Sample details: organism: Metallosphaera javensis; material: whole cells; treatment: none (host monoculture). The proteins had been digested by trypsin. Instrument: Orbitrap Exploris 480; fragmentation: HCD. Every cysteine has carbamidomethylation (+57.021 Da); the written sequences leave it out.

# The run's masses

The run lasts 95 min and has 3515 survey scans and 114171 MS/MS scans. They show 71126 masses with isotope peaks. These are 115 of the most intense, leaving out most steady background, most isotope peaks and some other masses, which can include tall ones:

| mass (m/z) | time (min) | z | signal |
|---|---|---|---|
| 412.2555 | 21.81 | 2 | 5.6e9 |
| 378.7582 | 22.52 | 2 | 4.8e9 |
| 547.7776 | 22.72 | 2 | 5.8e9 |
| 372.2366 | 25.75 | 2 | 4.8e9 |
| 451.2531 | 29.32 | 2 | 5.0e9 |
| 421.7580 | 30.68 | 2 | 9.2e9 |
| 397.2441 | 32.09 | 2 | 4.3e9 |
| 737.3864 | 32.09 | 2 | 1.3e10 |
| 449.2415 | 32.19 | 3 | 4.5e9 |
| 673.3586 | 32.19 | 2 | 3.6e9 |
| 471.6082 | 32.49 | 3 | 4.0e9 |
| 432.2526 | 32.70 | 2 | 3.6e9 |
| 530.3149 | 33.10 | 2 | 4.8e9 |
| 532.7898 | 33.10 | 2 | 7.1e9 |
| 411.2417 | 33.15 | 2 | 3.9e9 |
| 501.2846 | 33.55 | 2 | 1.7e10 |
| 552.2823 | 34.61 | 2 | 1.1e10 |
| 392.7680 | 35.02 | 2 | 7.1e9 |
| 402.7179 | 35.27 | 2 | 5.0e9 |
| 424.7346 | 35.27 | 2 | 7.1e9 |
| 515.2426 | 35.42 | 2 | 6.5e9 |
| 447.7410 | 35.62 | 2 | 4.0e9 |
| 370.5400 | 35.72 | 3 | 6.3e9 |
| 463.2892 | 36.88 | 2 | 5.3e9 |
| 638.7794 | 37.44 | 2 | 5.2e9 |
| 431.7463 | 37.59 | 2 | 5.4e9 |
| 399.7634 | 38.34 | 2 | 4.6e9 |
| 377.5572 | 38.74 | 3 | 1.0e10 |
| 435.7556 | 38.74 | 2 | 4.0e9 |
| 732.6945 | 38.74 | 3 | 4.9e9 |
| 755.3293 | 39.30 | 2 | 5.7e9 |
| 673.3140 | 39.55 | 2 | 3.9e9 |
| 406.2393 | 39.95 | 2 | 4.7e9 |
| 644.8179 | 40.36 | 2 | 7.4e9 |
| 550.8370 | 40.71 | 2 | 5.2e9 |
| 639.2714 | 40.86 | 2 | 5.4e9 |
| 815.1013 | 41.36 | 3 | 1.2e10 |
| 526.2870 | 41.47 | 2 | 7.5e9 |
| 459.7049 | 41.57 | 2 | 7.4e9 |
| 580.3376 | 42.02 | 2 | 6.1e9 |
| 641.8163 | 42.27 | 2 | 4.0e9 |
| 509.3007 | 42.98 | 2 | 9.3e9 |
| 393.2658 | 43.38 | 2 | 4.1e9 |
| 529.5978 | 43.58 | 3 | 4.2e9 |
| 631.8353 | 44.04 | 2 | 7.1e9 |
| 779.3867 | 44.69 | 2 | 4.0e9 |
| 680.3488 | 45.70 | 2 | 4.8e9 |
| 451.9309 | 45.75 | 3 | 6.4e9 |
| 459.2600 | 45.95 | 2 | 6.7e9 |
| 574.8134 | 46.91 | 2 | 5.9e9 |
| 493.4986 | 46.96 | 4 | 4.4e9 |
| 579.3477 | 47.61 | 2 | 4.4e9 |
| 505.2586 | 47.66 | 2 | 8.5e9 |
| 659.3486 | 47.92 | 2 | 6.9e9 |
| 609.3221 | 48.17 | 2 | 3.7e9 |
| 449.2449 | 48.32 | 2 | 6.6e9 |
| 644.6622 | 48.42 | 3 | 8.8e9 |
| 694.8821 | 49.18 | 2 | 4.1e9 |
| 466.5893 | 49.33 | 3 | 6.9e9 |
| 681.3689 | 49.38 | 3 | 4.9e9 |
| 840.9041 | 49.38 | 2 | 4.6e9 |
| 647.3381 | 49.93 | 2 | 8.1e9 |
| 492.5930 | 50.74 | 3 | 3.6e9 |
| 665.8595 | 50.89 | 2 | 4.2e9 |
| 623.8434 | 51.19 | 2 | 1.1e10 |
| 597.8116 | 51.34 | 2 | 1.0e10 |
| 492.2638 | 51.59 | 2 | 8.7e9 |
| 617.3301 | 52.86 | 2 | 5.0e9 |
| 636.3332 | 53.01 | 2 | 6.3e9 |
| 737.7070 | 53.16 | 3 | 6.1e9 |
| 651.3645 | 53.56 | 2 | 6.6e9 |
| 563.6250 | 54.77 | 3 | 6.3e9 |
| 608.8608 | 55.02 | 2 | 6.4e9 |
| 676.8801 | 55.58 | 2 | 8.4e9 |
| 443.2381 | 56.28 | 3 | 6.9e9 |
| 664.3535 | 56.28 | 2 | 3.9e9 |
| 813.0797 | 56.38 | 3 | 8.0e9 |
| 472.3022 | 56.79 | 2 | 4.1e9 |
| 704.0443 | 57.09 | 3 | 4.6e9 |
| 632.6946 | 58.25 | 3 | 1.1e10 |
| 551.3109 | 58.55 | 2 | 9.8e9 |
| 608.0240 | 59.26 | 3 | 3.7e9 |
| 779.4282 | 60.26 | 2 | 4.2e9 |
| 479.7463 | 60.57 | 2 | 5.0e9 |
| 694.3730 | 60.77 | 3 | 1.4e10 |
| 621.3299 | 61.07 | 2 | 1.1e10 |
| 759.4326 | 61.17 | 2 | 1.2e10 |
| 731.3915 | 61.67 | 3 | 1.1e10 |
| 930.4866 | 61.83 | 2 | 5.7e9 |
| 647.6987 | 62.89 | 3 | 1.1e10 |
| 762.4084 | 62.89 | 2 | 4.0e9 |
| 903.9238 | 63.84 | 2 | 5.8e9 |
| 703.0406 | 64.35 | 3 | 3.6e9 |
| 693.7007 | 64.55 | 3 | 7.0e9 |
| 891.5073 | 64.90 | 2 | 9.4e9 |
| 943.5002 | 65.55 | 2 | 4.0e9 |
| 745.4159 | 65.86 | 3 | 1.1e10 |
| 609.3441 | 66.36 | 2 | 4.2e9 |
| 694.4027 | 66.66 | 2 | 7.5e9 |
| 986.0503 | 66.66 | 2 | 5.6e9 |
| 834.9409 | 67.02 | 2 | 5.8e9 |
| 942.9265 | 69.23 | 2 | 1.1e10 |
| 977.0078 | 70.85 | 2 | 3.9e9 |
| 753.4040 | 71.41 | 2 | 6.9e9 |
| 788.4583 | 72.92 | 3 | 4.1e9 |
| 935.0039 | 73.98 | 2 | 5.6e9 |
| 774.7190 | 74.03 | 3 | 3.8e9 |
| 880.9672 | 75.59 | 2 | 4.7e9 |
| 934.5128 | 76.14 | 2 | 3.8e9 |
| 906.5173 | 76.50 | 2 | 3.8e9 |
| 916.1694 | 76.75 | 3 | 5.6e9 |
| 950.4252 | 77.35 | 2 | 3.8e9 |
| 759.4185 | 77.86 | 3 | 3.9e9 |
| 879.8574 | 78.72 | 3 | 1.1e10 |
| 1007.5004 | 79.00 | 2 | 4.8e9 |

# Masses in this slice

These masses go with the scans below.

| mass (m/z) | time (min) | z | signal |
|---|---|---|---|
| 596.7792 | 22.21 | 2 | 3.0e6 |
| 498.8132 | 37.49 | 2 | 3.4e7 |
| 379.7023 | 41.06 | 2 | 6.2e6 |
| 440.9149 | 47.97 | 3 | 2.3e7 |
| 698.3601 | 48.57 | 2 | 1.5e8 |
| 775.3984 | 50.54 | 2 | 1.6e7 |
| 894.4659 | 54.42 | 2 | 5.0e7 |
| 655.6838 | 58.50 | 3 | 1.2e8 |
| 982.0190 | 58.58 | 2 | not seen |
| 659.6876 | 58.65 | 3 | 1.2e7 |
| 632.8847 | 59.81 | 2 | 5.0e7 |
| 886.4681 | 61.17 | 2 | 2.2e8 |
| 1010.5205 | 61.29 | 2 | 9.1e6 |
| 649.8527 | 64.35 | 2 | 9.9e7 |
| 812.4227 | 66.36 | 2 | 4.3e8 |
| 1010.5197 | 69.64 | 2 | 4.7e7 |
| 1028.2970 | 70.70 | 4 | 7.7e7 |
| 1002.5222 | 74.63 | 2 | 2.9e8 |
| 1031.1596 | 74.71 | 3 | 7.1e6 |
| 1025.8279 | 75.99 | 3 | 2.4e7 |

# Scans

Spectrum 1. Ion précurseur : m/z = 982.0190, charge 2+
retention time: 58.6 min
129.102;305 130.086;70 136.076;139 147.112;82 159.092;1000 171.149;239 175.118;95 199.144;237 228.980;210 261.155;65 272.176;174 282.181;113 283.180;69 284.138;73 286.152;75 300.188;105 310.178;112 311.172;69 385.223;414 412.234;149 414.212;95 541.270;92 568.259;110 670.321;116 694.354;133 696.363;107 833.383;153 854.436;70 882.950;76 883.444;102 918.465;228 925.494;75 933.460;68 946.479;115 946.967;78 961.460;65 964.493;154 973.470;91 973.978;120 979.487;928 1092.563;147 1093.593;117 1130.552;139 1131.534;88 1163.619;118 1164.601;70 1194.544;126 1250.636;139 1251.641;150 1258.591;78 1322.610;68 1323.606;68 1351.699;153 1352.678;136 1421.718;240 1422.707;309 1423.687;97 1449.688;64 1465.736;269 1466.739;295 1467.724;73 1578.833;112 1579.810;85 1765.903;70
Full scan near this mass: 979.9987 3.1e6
Potential peptides:
1. VVWLNTSAIPWKEEYK (99%)
Interpreted peaks: imm. W 159.092, y7 979.487, b3 385.223, y1-H2O 129.102, y12 isotope 1466.739, y12 1465.736, a2 171.149, b2 199.144, PWKEEY internal 833.383, y11 1351.699, y10 isotope 1251.641, PWK internal 412.234, y8 1092.563, y10 1250.636, imm. Y 136.076, y9 1163.619, PWKEE internal 670.321, AIP internal 282.181, y2 310.178, y13 1578.833, y4 568.259, y5 696.363, y14++ isotope 883.444, WLN internal 414.212, y1 147.112, y14++ 882.950, VW internal 286.152, PW internal 284.138, b8-NH3 854.436, y1-NH3 130.086, y7-H2O 961.460

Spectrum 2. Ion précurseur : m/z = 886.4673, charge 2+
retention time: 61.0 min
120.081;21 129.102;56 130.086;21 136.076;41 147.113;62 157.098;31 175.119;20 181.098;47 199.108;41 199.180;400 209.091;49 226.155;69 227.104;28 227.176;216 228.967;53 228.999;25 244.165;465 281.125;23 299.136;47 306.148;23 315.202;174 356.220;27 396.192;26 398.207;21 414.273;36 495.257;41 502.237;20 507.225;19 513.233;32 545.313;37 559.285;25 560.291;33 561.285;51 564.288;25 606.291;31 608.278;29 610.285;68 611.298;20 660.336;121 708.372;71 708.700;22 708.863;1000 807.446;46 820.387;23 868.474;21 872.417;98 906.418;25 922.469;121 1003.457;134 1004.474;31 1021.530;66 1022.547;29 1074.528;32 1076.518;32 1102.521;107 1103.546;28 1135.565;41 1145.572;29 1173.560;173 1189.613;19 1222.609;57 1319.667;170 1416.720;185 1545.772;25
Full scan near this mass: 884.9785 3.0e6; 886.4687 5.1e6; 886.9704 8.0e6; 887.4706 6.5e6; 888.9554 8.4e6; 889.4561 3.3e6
Potential peptides:
1. LIEPPSNVDVYMVAPK (99%)
Interpreted peaks: y13++ 708.863, y2 244.165, a2 199.180, b2 227.176, y13 1416.720, y3 315.202, y12 1319.667, y8 922.469, y12++ 660.336, y6 708.372, y2-H2O 226.155, PPSNVD internal 610.285, y9 1021.530, y1 147.113, y11 1222.609, y1-H2O 129.102, EP-H2O internal 209.091, PSN internal 299.136, y7 807.446, PPSNV internal 495.257, imm. Y 136.076, EP-CO internal 199.108, y5 545.313, y4 414.273, PSNVD internal 513.233, EP internal 227.104, b3 356.220, y10-H2O++ 559.285, y14 1545.772, PSN-H2O internal 281.125, y1-NH3 130.086, PSNV internal 398.207

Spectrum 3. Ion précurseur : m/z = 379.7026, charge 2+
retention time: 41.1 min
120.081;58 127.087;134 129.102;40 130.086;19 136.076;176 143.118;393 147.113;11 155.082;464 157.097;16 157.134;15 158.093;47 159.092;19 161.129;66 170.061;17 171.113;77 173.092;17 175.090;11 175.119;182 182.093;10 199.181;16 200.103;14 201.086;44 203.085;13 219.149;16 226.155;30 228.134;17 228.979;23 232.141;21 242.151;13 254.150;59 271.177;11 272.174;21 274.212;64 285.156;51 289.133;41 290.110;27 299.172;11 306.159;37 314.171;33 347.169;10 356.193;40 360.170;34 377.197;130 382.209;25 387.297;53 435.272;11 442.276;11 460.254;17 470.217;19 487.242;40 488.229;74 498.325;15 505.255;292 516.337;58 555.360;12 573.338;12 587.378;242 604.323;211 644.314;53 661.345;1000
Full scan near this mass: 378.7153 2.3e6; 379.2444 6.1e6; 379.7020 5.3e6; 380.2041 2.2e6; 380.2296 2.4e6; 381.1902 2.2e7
Potential peptides:
1. PGVQAMR (99%)
Interpreted peaks: y6 661.345, b2 155.082, y4 505.255, y5 604.323, y1 175.119, a2 127.087, y3 377.197, y4-NH3 488.229, b3 254.150, y6-NH3 644.314, GVQ internal 285.156, y1-NH3 158.093, y2-NH3 289.133, GVQA internal 356.193, y4-H2O 487.242, GV-CO internal 129.102, y2 306.159, y3-NH3 360.170, a3 226.155, b4 382.209, VQ internal 228.134, GV internal 157.097, QA internal 200.103, AM internal 203.085, VQA internal 299.172, AM-CO internal 175.090

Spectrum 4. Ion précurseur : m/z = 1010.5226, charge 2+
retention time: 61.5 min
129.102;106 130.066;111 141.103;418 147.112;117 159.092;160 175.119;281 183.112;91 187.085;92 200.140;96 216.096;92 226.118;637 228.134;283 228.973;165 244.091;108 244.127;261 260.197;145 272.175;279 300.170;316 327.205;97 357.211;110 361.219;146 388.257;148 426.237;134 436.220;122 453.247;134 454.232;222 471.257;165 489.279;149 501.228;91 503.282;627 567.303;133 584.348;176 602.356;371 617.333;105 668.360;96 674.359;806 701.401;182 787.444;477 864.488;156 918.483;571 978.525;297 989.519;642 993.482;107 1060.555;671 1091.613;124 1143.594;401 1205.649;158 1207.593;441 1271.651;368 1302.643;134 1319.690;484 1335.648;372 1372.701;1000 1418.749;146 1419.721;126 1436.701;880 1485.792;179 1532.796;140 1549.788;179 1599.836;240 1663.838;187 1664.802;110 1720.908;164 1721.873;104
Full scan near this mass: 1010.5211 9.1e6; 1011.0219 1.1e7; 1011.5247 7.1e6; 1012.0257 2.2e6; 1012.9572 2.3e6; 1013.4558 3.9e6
Potential peptides:
1. GSVLNITQM(+15.99)AAMLGQQSVR (99%)
Interpreted peaks: y13-CH4SO 1372.701, y13 1436.701, y6 674.359, y10 1060.555, y9 989.519, b3-H2O 226.118, y8 918.483, y7 787.444, y11 1207.593, y11-CH4SO 1143.594, y12 1335.648, y12-CH4SO 1271.651, precursor-CH4SO++ 978.525, LN internal 228.134, y1 175.119, b3 244.127, y15-CH4SO 1599.836, b5-NH3 454.232, y15 1663.838, y14-CH4SO 1485.792, y14 1549.788, b5 471.257, y4 489.279, y3 361.219, b5-H2O 453.247, b4 357.211, y5 617.333, VLN internal 327.205, LN-CO internal 200.140, b7-NH3 668.360, QS internal 216.096

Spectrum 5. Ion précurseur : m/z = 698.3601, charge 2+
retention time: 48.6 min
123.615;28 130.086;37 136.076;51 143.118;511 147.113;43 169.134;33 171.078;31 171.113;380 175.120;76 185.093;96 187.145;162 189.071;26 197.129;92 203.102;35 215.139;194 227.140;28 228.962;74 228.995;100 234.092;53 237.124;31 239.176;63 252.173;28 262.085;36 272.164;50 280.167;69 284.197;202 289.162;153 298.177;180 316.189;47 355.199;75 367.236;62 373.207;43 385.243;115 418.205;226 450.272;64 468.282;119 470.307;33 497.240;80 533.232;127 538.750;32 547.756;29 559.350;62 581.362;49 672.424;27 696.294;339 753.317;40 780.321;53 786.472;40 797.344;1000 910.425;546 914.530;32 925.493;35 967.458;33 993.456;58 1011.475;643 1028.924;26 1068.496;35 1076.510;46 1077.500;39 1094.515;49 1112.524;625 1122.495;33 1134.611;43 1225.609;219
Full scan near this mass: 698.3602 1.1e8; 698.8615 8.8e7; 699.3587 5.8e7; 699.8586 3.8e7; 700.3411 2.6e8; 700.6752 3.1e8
Potential peptides:
1. GILTTITYDENR (99%)
Interpreted peaks: y6 797.344, y8 1011.475, y9 1112.524, y7 910.425, a2 143.118, b2 171.113, y5 696.294, y3 418.205, y10 1225.609, b3 284.197, LT internal 215.139, LTT-H2O internal 298.177, LT-CO internal 187.145, y2 289.162, y4 533.232, b5-H2O 468.282, b4 385.243, TT-H2O internal 185.093, LT-H2O internal 197.129, y8-H2O++ 497.240, y1 175.120, b4-H2O 367.236, y8-H2O 993.456, y6-NH3 780.321, imm. Y 136.076, b6-H2O 581.362, y9-H2O 1094.515, LTT internal 316.189, TT internal 203.102, y9-H2O++ 547.756

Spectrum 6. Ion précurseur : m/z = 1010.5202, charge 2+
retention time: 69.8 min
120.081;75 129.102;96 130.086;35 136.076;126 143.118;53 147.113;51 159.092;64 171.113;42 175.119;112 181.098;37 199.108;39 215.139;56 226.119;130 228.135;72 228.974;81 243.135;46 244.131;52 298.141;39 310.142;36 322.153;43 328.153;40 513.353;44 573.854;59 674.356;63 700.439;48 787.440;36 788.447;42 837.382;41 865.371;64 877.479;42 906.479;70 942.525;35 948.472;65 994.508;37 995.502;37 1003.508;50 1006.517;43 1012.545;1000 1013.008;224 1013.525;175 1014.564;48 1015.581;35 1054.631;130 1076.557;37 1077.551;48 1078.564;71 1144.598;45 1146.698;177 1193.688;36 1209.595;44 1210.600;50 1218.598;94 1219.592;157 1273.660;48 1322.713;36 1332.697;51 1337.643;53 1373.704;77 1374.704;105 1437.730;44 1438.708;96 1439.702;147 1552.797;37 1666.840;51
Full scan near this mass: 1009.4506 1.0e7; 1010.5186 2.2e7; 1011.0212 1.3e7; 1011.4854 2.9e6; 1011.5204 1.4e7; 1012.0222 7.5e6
Same precursor as scan 4, but 8 min later. A modification may sit on another residue here, which would move the fragments between the two sites. Shared peaks include scan 4's b3, y1, y6 and y7.
Potential peptides:
1. GSVLNITQMAAM(+15.99)LGQQSVR (70%)
2. GSVLNITQM(+15.99)AAMLGQQSVR (15%)
Interpreted peaks for the first candidate: b3-H2O 226.119, y1 175.119, y6 674.356, b3 244.131, y10 1076.557, y7 787.440

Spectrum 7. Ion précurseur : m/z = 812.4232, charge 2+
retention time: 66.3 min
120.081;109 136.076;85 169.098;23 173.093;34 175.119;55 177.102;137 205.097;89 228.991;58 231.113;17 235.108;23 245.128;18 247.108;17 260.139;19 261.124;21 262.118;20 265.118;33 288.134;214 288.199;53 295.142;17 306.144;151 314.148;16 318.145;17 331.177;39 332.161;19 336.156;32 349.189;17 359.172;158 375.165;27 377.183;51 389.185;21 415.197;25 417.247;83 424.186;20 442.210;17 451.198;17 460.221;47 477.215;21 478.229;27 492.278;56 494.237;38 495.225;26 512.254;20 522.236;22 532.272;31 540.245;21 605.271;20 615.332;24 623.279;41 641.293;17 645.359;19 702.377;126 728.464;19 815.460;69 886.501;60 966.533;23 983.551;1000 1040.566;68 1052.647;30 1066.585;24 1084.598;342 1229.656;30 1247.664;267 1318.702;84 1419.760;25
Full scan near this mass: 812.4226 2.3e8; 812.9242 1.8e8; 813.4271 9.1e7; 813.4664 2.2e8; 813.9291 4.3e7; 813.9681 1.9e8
Potential peptides:
1. GFTAYTPALGLDELR (99%)
Interpreted peaks: y9 983.551, y10 1084.598, y11 1247.664, b3-H2O 288.134, b4-H2O 359.172, b3 306.144, a2 177.102, y6 702.377, imm. F 120.081, b2 205.097, imm. Y 136.076, y12 1318.702, y3 417.247, y7 815.460, y8 886.501, y9++ 492.278, y1 175.119, y2 288.199, b4 377.183, b6-H2O 623.279, TA internal 173.093, YT internal 265.118, TAY internal 336.156, y4 532.272, y11-H2O 1229.656, y13 1419.760, y10-H2O 1066.585, y11-H2O++ 615.332, y9-NH3 966.533, PA internal 169.098, AY internal 235.108, b5-H2O 522.236, b5 540.245, a5 512.254, y5 645.359, a4 349.189, TAY-H2O internal 318.145, b6 641.293, YT-H2O internal 247.108

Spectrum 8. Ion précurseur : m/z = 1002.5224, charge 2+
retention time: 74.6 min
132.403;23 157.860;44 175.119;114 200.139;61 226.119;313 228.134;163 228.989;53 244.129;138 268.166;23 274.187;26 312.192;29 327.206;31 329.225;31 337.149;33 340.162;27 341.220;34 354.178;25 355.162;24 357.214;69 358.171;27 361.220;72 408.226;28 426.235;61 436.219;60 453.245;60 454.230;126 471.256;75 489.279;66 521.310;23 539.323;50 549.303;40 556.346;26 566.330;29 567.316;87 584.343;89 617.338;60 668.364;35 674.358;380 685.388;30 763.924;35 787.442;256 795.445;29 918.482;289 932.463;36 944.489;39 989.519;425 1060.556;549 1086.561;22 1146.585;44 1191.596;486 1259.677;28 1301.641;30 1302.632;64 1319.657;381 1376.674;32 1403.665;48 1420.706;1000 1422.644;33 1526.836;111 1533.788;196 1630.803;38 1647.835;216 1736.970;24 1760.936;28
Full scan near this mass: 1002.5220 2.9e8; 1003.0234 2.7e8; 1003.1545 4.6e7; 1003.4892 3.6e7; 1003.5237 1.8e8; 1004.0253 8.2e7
Against scan 4, the neutral mass is about 16.00 Da lighter. Recurring here: that scan's y3, y4, y5, y6, y7, y8, y9 and y10. Moved by the same mass: scan 4's y11 to 1191.596, y12 to 1319.657, y13 to 1420.706, y14 to 1533.788, y15 to 1647.835.
Potential peptides:
1. GSVLNITQMAAMLGQQSVR (99%)
Interpreted peaks: y13 1420.706, y10 1060.556, y11 1191.596, y9 989.519, y12 1319.657, y6 674.358, b3-H2O 226.119, y8 918.482, y7 787.442, y15 1647.835, y14 1533.788, LN internal 228.134, b3 244.129, b5-NH3 454.230, y1 175.119, b6 584.343, b6-NH3 567.316, b5 471.256, y3 361.220, b4 357.214, y4 489.279, y12-NH3 1302.632, LN-CO internal 200.139, y5 617.338, b5-H2O 453.245, b9 944.489, y15-NH3 1630.803, b7-NH3 668.364, LNI internal 341.220, b7 685.388, y12-H2O 1301.641, b6-H2O 566.330, a6 556.346, y2 274.187, b11 1086.561

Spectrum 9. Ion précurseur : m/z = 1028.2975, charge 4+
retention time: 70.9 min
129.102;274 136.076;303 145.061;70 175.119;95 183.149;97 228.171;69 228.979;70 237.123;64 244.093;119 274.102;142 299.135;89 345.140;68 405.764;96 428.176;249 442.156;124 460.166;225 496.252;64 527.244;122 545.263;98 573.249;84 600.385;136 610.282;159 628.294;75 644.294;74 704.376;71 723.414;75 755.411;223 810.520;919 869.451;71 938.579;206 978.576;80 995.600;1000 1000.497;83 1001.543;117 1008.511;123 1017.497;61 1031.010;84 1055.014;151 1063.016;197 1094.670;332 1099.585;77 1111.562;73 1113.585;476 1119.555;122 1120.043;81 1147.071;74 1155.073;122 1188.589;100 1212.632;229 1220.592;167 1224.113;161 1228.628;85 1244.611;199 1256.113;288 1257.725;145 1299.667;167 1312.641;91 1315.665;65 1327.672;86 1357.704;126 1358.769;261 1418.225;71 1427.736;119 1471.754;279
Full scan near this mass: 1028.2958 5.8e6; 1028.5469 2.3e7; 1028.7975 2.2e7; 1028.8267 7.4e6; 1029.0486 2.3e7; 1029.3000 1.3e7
Potential peptides: unknown
Some peaks fit a peptide that may have been co-isolated: SGEADIAM(+15.99)AIGVEQMHQSPNPTVVEMIGR (3+, m/z 1028.49): b2 145.061, y1 175.119, b3 274.102, b4 345.140, b5 460.166, b6 573.249, y6 704.376, y9 1001.543, y12 1299.667, y13 1427.736

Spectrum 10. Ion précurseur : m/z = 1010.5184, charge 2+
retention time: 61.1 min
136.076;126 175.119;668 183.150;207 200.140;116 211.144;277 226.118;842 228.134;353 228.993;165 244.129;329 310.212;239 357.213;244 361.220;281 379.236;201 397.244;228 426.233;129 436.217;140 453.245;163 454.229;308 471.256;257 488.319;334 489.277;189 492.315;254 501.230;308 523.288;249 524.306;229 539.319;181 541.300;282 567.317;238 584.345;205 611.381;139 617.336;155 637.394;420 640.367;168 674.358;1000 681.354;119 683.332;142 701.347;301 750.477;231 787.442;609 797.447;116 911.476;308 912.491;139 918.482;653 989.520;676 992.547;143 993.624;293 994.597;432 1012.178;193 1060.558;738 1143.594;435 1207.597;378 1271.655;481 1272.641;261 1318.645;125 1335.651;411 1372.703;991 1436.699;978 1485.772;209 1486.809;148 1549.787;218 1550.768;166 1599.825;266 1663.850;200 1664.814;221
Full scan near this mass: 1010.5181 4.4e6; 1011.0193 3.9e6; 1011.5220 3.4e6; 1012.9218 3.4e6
Same precursor as scan 4 and at about the same time. Shared peaks include that scan's y7, y8, y9, y10, y11, y12, y13 and y14.
Potential peptides:
1. GSVLNITQM(+15.99)AAMLGQQSVR (99%)
Interpreted peaks: y6 674.358, y13-CH4SO 1372.703, y13 1436.699, b3-H2O 226.118, y10 1060.558, y9 989.520, y1 175.119, y8 918.482, y7 787.442, y12-CH4SO 1271.655, y11-CH4SO 1143.594, y12 1335.651, y11 1207.597, LN internal 228.134, b3 244.129, b5-NH3 454.229, y3 361.220, y15-CH4SO 1599.825, b5 471.256, b4 357.213, b6-NH3 567.317, y14 1549.787, b6 584.345, y4 489.277, b5-H2O 453.245, y5 617.336, LN-CO internal 200.140

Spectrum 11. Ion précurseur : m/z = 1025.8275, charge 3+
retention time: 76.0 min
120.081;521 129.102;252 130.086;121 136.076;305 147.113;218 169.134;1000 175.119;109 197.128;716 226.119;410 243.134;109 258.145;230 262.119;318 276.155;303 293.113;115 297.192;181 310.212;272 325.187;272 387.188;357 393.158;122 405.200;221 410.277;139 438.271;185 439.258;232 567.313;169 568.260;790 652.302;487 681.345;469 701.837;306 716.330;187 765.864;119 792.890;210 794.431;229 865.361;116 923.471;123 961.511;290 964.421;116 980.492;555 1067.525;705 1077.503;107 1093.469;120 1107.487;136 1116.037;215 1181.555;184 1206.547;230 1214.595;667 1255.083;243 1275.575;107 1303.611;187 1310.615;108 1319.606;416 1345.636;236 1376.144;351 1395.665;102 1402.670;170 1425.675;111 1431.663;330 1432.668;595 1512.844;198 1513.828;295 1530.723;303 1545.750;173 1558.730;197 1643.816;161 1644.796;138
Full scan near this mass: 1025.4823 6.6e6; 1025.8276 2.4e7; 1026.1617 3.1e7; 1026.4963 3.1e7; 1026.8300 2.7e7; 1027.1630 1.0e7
Potential peptides:
1. GAPVLEFMGDREEVLSMFSGEILYEEK (99%)
Interpreted peaks: PV-CO internal 169.134, y4 568.260, PV internal 197.128, y9 1067.525, y10 1214.595, y12 1432.668, y8 980.492, imm. F 120.081, y5 681.345, y22++ 1319.606, b3 226.119, y3-H2O 387.188, y23++ 1376.144, b13 1431.663, imm. Y 136.076, y2 276.155, b14 1530.723, PVL internal 310.212, b4 325.187, y1-H2O 129.102, y21++ 1255.083, y11 1345.636, PVLE internal 439.258, y2-H2O 258.145, y6 794.431, y3 405.200, y1 147.113, y19++ 1116.037, b13++ 716.330, b5 438.271, y20++ 1181.555, a4 297.192, y13 1545.750, b6 567.313, b15 1643.816, a5 410.277, y7 923.471, y1-NH3 130.086, b14++ 765.864, YE internal 293.113, y24++ 1425.675, LE internal 243.134

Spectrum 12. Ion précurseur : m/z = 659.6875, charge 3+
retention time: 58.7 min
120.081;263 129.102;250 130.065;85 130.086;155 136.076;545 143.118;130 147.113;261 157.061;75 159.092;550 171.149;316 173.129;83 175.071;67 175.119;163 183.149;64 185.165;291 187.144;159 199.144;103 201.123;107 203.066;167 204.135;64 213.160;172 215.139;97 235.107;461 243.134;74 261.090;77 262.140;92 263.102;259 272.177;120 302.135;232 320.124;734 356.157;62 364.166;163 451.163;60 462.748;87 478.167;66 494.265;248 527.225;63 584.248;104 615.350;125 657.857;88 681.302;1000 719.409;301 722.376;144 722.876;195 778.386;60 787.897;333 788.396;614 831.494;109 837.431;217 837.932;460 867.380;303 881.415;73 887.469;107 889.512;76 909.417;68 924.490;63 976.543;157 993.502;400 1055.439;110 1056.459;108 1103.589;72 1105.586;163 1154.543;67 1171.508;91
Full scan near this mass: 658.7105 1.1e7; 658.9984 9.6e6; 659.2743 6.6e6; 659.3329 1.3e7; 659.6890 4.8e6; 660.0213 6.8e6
Potential peptides:
1. VVWLNTSAIPWK(+14.02)EEYK (20%)
2. VVWLNTSAIPWKE(+14.02)EYK (5%)
3. VVWLNTSAIPWKEE(+14.02)YK (5%)
Interpreted peaks for the first candidate: y13-NH3++ 788.396, imm. W 159.092, imm. Y 136.076, y7 993.502, a2 171.149, y1 147.113, y1-H2O 129.102, y1-NH3 130.086, b2 199.144

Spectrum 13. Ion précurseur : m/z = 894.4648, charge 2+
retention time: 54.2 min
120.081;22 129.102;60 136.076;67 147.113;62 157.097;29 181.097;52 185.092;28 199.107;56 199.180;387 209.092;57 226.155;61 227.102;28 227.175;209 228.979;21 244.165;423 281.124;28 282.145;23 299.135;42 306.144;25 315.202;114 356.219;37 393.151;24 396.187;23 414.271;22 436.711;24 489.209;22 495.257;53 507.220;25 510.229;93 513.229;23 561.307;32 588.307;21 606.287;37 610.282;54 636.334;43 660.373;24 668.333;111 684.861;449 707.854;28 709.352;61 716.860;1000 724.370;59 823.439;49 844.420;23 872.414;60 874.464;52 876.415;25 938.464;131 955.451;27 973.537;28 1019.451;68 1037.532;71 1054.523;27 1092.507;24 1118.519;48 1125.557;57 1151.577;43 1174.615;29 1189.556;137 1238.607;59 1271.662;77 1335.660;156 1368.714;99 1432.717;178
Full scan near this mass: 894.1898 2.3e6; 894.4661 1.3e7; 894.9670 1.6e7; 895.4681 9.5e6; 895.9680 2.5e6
Against scan 2, this peptide measures about 15.99 Da heavier. Recurring here: scan 2's b2, b3, y1, y2, y3 and y4. Moved by the same mass: that scan's y5 to 561.307, y6 to 724.370, y7 to 823.439, y8 to 938.464, y9 to 1037.532.
Potential peptides:
1. LIEPPSNVDVYM(+15.99)VAPK (99%)
Interpreted peaks: y13++ 716.860, y13-CH4SO++ 684.861, y2 244.165, a2 199.180, b2 227.175, y13 1432.717, y12 1335.660, y8 938.464, y3 315.202, y12++ 668.333, y13-CH4SO 1368.714, y12-CH4SO 1271.662, y9 1037.532, imm. Y 136.076, y1 147.113, y2-H2O 226.155, y1-H2O 129.102, y6 724.370, y11 1238.607, EP-H2O internal 209.092, EP-CO internal 199.107, PPSNVD internal 610.282, PPSNV internal 495.257, y8-CH4SO 874.464, y7 823.439, y10 1151.577, y12-CH4SO++ 636.334, PSN internal 299.135, b3 356.219, y5 561.307, PS-CO internal 157.097, y11-CH4SO 1174.615, y13-H2O++ 707.854, PS internal 185.092, PSN-H2O internal 281.124, y9-CH4SO 973.537, EP internal 227.102, y6-CH4SO 660.373, PPSN internal 396.187, PPS internal 282.145, PSNVD internal 513.229, y4 414.271

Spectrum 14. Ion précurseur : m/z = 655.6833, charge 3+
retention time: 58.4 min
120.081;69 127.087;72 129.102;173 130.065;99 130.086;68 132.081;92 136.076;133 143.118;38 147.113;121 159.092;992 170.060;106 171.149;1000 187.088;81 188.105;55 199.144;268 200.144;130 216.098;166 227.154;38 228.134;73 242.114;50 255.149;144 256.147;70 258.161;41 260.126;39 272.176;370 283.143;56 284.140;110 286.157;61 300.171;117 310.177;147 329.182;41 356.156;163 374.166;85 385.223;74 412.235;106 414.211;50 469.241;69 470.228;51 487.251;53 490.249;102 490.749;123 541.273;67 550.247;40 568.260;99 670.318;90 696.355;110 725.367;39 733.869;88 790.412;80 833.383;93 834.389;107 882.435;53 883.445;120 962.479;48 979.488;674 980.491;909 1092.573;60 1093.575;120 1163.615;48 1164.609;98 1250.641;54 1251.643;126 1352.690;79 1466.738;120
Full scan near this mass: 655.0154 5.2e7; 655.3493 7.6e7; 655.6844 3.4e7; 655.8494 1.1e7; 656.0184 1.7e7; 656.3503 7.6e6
Potential peptides:
1. VVWLN(+0.98)TSAIPWKEEYK picked at isotope +1 (80%)
2. VVWLNTSAIPWKEEYK picked at isotope +2 (10%)
Interpreted peaks for the first candidate: a2 171.149, imm. W 159.092, y7 isotope 980.491, y7 979.488, WL-CO internal 272.176, b2 199.144, y1-H2O 129.102, y2 310.177, imm. Y 136.076, b11-NH3 1251.643, y7++ isotope 490.749, y1 147.113, y8 isotope 1093.575, y14++ 883.445, WL internal 300.171, PW internal 284.140, y5 696.355, PWKEEY internal isotope 834.389, PWK internal 412.235, y7++ 490.249, y4 568.260, y9 isotope 1164.609, PWKEEY internal 833.383, PWKEE internal 670.318, y12++ 733.869, y13++ 790.412, b3 385.223, PW-CO internal 256.147, y1-NH3 130.086, VW internal 286.157, y8 1092.573, y10 1250.641, y6 882.435, TSA-H2O internal 242.114, y9 1163.615, VW-CO internal 258.161, y4-H2O 550.247, TSA internal 260.126

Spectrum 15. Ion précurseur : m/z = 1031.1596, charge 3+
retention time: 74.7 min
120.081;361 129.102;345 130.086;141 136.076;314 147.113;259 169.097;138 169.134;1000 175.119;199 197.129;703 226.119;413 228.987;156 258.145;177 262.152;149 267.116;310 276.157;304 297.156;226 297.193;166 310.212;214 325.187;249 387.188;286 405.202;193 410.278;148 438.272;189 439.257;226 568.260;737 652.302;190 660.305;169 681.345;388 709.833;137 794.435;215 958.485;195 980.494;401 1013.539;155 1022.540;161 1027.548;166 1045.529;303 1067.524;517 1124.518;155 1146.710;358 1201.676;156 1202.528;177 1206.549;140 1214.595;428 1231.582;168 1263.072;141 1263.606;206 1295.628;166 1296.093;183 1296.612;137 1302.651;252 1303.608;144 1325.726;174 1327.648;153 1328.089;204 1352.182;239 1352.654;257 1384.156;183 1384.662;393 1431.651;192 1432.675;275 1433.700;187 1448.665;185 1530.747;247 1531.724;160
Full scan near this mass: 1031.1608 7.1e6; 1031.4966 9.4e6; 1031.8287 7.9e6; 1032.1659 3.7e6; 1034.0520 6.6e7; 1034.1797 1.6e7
Relative to scan 11, the neutral mass is about 16.00 Da heavier. Shared peaks include that scan's y2, y3, y4, y5, y6, y8, y9 and y10. Shifted by that mass, divided by the ion's charge: that scan's y12 to 1448.665, y21++ to 1263.072, y23++ to 1384.156, y24++ to 1433.700.
Potential peptides:
1. GAPVLEFMGDREEVLSM(+15.99)FSGEILYEEK (98%)
Interpreted peaks: PV-CO internal 169.134, y4 568.260, PV internal 197.129, y9 1067.524, y10 1214.595, b3 226.119, y8 980.494, y12-CH4SO 1384.662, y5 681.345, imm. F 120.081, y1-H2O 129.102, imm. Y 136.076, y2 276.157, y3-H2O 387.188, y1 147.113, b4 325.187, b14 1530.747, PVLE internal 439.257, y6 794.435, PVL internal 310.212, y3 405.202, b13 1431.651, b5 438.272, y24++ 1433.700, y12 1448.665, y23++ 1384.156, y2-H2O 258.145, a4 297.193, a5 410.278, y1-NH3 130.086, y21++ 1263.072, AP internal 169.097

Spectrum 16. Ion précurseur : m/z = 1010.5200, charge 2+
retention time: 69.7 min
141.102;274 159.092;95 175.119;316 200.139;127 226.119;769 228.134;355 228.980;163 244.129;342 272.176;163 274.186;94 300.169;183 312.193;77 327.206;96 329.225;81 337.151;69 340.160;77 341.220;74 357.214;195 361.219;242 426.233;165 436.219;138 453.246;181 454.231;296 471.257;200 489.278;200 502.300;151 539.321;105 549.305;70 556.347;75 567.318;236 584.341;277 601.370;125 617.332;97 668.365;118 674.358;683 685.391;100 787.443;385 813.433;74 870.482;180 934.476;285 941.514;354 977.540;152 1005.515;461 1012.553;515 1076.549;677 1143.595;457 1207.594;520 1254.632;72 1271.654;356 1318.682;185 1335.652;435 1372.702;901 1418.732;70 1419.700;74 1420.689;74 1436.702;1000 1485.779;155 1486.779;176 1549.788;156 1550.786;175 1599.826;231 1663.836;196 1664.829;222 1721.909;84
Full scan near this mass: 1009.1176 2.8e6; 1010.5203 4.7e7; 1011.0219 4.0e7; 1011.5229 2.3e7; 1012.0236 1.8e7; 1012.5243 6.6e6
The same precursor as scan 10, but 9 min later. A modification may sit on another residue here, which would move the fragments between the two sites. Recurring here: that scan's y4, y5, y6, y7, y11, y12, y13 and y14.
Potential peptides:
1. GSVLNITQMAAM(+15.99)LGQQSVR (99%)
Interpreted peaks: y13 1436.702, y13-CH4SO 1372.702, b3-H2O 226.119, y6 674.358, y10 1076.549, y11 1207.594, y10-CH4SO 1012.553, y9 1005.515, y11-CH4SO 1143.595, y12 1335.652, y7 787.443, y12-CH4SO 1271.654, LN internal 228.134, y9-CH4SO 941.514, b3 244.129, y1 175.119, b5-NH3 454.231, y8 934.476, b6 584.341, y3 361.219, b6-NH3 567.318, y15-CH4SO 1599.826, y15 isotope 1664.829, y4 489.278, b5 471.257, y15 1663.836, b4 357.214, b5-H2O 453.246, y8-CH4SO 870.482, y14-CH4SO isotope 1486.779, y14 isotope 1550.786, y14 1549.788, y14-CH4SO 1485.779, LN-CO internal 200.139, b7-NH3 668.365, b7 685.391, y5 617.332, y2 274.186, a6 556.347, LNI internal 341.220

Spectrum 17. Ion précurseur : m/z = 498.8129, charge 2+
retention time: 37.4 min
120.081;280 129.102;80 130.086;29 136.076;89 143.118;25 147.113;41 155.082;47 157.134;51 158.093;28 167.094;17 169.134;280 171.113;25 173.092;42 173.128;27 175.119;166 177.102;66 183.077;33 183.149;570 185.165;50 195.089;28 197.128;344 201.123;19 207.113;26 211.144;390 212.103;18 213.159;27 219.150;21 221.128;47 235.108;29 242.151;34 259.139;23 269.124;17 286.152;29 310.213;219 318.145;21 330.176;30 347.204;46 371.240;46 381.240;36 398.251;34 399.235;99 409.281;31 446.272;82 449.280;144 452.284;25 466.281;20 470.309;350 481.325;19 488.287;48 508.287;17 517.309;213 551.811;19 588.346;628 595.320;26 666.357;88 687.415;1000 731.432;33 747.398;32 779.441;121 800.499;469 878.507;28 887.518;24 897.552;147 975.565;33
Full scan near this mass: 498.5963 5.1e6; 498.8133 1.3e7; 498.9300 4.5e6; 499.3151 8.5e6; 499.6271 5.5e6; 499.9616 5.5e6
Potential peptides:
1. VPIVAAVATR (99%)
Interpreted peaks: y7 687.415, y6 588.346, PI-CO internal 183.149, y8 800.499, PI internal 211.144, b2 197.128, a2 169.134, b3 310.213, y5 517.309, y1 175.119, y9 897.552, y9++ 449.280, y4 446.272, IV-CO internal 185.165, AT-H2O internal 155.082, y3 347.204, AT internal 173.092, VAA internal 242.151, b4 409.281, y3-NH3 330.176, y1-NH3 158.093, IV internal 213.159, VA-CO internal 143.118, PIVAA internal 452.284, VA internal 171.113, y2-NH3 259.139

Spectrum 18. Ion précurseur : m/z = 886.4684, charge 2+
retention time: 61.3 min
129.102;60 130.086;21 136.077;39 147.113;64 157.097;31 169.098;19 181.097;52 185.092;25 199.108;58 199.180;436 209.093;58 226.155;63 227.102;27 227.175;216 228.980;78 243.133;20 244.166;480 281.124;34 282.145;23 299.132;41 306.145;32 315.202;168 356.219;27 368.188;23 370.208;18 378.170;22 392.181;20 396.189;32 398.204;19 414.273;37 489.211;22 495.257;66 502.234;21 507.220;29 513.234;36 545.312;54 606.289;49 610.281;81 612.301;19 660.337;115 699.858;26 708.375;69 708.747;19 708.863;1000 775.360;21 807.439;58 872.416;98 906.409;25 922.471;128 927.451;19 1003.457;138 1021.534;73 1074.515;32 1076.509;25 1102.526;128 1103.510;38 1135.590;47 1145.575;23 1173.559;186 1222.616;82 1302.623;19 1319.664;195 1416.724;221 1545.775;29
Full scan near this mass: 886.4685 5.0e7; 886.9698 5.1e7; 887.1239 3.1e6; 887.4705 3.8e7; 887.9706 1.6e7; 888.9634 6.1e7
The same precursor as scan 2 and at about the same time. Recurring here: that scan's y8, y9, y11, y12, y12++, y13, y13++ and y14.
Potential peptides:
1. LIEPPSNVDVYMVAPK (99%)
Interpreted peaks: y13++ 708.863, y2 244.166, a2 199.180, y13 1416.724, b2 227.175, y12 1319.664, y3 315.202, y8 922.471, y12++ 660.337, y11 1222.616, PPSNVD internal 610.281, y9 1021.534, y6 708.375, PPSNV internal 495.257, y1 147.113, y2-H2O 226.155, y1-H2O 129.102, EP-CO internal 199.108, EP-H2O internal 209.093, y7 807.439, y5 545.312, y10 1135.590, imm. Y 136.077, y4 414.273, PSNVD internal 513.234, PPSN internal 396.189, PS-CO internal 157.097, y14 1545.775, EP internal 227.102, b3 356.219, y13-H2O++ 699.858, PS internal 185.092, PPS internal 282.145, y1-NH3 130.086, IE internal 243.133, PSNV internal 398.204, PSNVDV internal 612.301, AP internal 169.098

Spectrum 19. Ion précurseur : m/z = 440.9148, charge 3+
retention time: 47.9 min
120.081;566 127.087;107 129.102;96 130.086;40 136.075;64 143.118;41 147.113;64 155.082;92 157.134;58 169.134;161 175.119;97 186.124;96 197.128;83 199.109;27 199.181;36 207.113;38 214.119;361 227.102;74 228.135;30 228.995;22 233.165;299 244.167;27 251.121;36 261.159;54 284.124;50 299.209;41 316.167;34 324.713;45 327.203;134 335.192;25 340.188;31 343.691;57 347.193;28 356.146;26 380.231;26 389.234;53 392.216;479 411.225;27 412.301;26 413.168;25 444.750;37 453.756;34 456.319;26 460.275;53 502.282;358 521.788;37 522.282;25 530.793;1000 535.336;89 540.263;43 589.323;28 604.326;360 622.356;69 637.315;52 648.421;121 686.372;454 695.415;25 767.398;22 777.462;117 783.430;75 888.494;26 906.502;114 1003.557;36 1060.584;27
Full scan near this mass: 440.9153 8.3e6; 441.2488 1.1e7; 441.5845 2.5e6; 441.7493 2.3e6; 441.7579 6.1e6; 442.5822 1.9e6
Potential peptides:
1. IFGPEEIK(+14.02)AFR (85%)
Interpreted peaks: y9++ 530.793, imm. F 120.081, y10++ 604.326, y8++ 502.282, a2 233.165, y5 648.421, y6 777.462, y7 906.502, GP-CO internal 127.087, y1 175.119, GP internal 155.082, y4 535.336, PE internal 227.102, b2 261.159, y6++ 389.234, GPE internal 284.124, y5++ 324.713, y9-H2O++ 521.788, y7-H2O++ 444.750, y8 1003.557, y7++ 453.756, PE-CO internal 199.109, y9 1060.584, y7-H2O 888.494, PEE internal 356.146, y6-H2O++ 380.231, y8+++ 335.192, y9-NH3++ 522.282, GPEE internal 413.168

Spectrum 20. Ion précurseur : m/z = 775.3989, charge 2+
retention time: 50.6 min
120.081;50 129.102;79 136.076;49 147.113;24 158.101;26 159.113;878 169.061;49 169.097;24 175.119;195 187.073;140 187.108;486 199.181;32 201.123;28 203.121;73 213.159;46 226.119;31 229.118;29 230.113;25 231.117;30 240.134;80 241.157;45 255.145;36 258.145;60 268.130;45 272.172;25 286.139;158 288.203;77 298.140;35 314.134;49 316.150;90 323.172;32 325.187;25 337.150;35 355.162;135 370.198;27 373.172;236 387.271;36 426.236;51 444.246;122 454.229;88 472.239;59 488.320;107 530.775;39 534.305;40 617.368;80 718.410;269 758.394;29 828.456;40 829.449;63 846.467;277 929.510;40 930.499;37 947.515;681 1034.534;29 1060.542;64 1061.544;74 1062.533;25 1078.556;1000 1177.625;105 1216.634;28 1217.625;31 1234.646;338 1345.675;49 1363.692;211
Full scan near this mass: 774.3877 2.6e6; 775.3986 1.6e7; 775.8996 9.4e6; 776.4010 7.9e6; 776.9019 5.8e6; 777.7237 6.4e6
Potential peptides:
1. SVEGVMTQTETVLR (99%)
Interpreted peaks: y9 1078.556, a2 159.113, y8 947.515, b2 187.108, y11 1234.646, y7 846.467, y6 718.410, b4 373.172, y12 1363.692, y1 175.119, VEG internal 286.139, EG internal 187.073, b4-H2O 355.162, a5 444.246, y4 488.320, y10 1177.625, b3 316.150, b5-H2O 454.229, y5 617.368, y2 288.203, y9-H2O isotope 1061.544, VM-CO internal 203.121, y9-H2O 1060.542, y7-NH3 829.449, b5 472.239, y12-H2O 1345.675, EG-H2O internal 169.061, VL internal 213.159, VEG-H2O internal 268.130, y8-H2O 929.510, y7-H2O 828.456, y9-H2O++ 530.775, y3 387.271, b3-H2O 298.140, y11-NH3 1217.625, VM internal 231.117, VE internal 229.118, y11-H2O 1216.634, TV internal 201.123, TQ internal 230.113, b2-H2O 169.097

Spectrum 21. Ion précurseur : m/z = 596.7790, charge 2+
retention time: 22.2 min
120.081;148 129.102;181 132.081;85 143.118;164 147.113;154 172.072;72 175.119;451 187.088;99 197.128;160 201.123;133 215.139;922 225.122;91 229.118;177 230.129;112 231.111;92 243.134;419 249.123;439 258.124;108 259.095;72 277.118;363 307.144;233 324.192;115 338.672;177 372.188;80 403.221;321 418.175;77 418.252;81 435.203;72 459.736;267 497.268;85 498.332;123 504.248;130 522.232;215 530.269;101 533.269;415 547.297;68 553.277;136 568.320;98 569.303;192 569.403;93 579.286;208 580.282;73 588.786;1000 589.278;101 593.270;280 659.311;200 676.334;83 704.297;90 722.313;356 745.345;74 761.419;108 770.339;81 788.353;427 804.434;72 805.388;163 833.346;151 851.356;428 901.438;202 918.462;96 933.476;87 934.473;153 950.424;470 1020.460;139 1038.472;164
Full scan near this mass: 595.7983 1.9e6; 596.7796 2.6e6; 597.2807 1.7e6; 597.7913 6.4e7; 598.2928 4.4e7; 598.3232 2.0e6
Potential peptides:
1. EIVEEASQCK (99%)
Interpreted peaks: a2 215.139, y8 950.424, y7 851.356, b2 243.134, y6 722.313, y5 593.270, y2 307.144, y4 522.232, y1-H2O 129.102, y1 147.113, y7-H2O 833.346, b3-H2O 324.192, b2-H2O 225.122, y6-H2O 704.297, y3-NH3 418.175, y3 435.203

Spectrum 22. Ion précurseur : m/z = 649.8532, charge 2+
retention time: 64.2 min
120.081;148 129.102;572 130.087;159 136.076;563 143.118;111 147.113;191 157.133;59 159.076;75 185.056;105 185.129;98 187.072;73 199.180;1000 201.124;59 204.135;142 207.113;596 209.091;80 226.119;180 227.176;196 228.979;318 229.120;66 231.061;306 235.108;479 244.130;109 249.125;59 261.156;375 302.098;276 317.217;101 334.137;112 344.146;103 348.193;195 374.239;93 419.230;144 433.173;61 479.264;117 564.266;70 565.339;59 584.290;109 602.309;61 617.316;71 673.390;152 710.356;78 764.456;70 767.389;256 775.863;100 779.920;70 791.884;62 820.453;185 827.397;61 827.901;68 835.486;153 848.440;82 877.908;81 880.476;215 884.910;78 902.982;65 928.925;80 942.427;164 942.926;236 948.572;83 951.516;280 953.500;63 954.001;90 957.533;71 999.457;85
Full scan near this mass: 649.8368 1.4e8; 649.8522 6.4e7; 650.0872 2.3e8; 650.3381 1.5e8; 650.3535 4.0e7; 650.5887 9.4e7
Potential peptides:
1. SFIAISDTFIGK (99%)
Interpreted peaks: a2 207.113, y1-H2O 129.102, b2 235.108, y9 951.516, y7 767.389, y8 880.476, b3 348.193, y1 147.113, y1-NH3 130.087, imm. F 120.081, b4 419.230, y2 204.135, y3 317.217, y5 565.339

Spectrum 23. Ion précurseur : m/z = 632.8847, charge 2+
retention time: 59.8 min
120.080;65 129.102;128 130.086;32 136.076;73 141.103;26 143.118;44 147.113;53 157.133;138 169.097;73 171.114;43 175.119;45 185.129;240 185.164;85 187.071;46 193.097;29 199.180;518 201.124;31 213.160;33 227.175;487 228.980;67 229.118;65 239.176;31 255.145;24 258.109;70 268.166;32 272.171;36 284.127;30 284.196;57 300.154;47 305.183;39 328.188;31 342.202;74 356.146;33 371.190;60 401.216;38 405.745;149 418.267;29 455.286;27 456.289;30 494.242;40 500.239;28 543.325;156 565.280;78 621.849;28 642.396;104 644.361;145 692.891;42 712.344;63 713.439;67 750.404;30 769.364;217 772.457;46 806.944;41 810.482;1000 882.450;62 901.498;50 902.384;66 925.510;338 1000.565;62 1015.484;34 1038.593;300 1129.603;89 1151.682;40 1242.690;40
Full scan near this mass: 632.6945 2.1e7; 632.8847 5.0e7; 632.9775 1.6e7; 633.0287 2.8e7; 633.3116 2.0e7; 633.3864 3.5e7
Potential peptides:
1. ILIDPAVSLAPR (99%)
Interpreted peaks: y8 810.482, a2 199.180, b2 227.175, y9 925.510, y10 1038.593, y5 543.325, y8++ 405.745, y6 642.396, LID internal 342.202, PA internal 169.097, ID internal 229.118, y1 175.119, AV-CO internal 143.118, AV internal 171.114, y11 1151.682, y2 272.171, PAV internal 268.166, SL internal 201.124, y4 456.289, b4 455.286, PA-CO internal 141.103, y2-NH3 255.145
Likely interfering peptide: IAVLDAALEVEKPEISAK (3+, m/z 632.69): y1 147.113, b2 185.129, b3 284.196, y3 305.183, y4 418.267, y6 644.361, y7 772.457, y8 901.498, y9 1000.565, y10 1129.603, y11 1242.690

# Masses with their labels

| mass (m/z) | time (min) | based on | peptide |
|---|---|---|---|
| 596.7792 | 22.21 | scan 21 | EIVEEASQCK |
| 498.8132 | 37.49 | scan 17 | VPIVAAVATR |
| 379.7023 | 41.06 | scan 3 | PGVQAMR |
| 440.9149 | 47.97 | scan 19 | IFGPEEIK(+14.02)AFR |
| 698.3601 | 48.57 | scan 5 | GILTTITYDENR |
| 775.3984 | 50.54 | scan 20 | SVEGVMTQTETVLR |
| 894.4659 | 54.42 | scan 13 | LIEPPSNVDVYM(+15.99)VAPK |
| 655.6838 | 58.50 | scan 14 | VVWLN(+0.98)TSAIPWKEEYK picked at isotope +1 (uncertain) |
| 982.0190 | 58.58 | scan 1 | VVWLNTSAIPWKEEYK |
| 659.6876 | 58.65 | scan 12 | VVWLNTSAIPWK(+14.02)EEYK (only a guess) |
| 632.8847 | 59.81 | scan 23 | ILIDPAVSLAPR |
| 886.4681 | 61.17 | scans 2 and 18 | LIEPPSNVDVYMVAPK |
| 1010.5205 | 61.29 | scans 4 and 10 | GSVLNITQM(+15.99)AAMLGQQSVR |
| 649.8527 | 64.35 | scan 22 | SFIAISDTFIGK |
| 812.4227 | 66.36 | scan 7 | GFTAYTPALGLDELR |
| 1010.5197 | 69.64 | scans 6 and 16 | GSVLNITQMAAM(+15.99)LGQQSVR |
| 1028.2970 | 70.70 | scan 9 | unassigned |
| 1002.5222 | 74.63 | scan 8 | GSVLNITQMAAMLGQQSVR |
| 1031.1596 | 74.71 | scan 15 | GAPVLEFMGDREEVLSM(+15.99)FSGEILYEEK |
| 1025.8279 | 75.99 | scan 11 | GAPVLEFMGDREEVLSMFSGEILYEEK |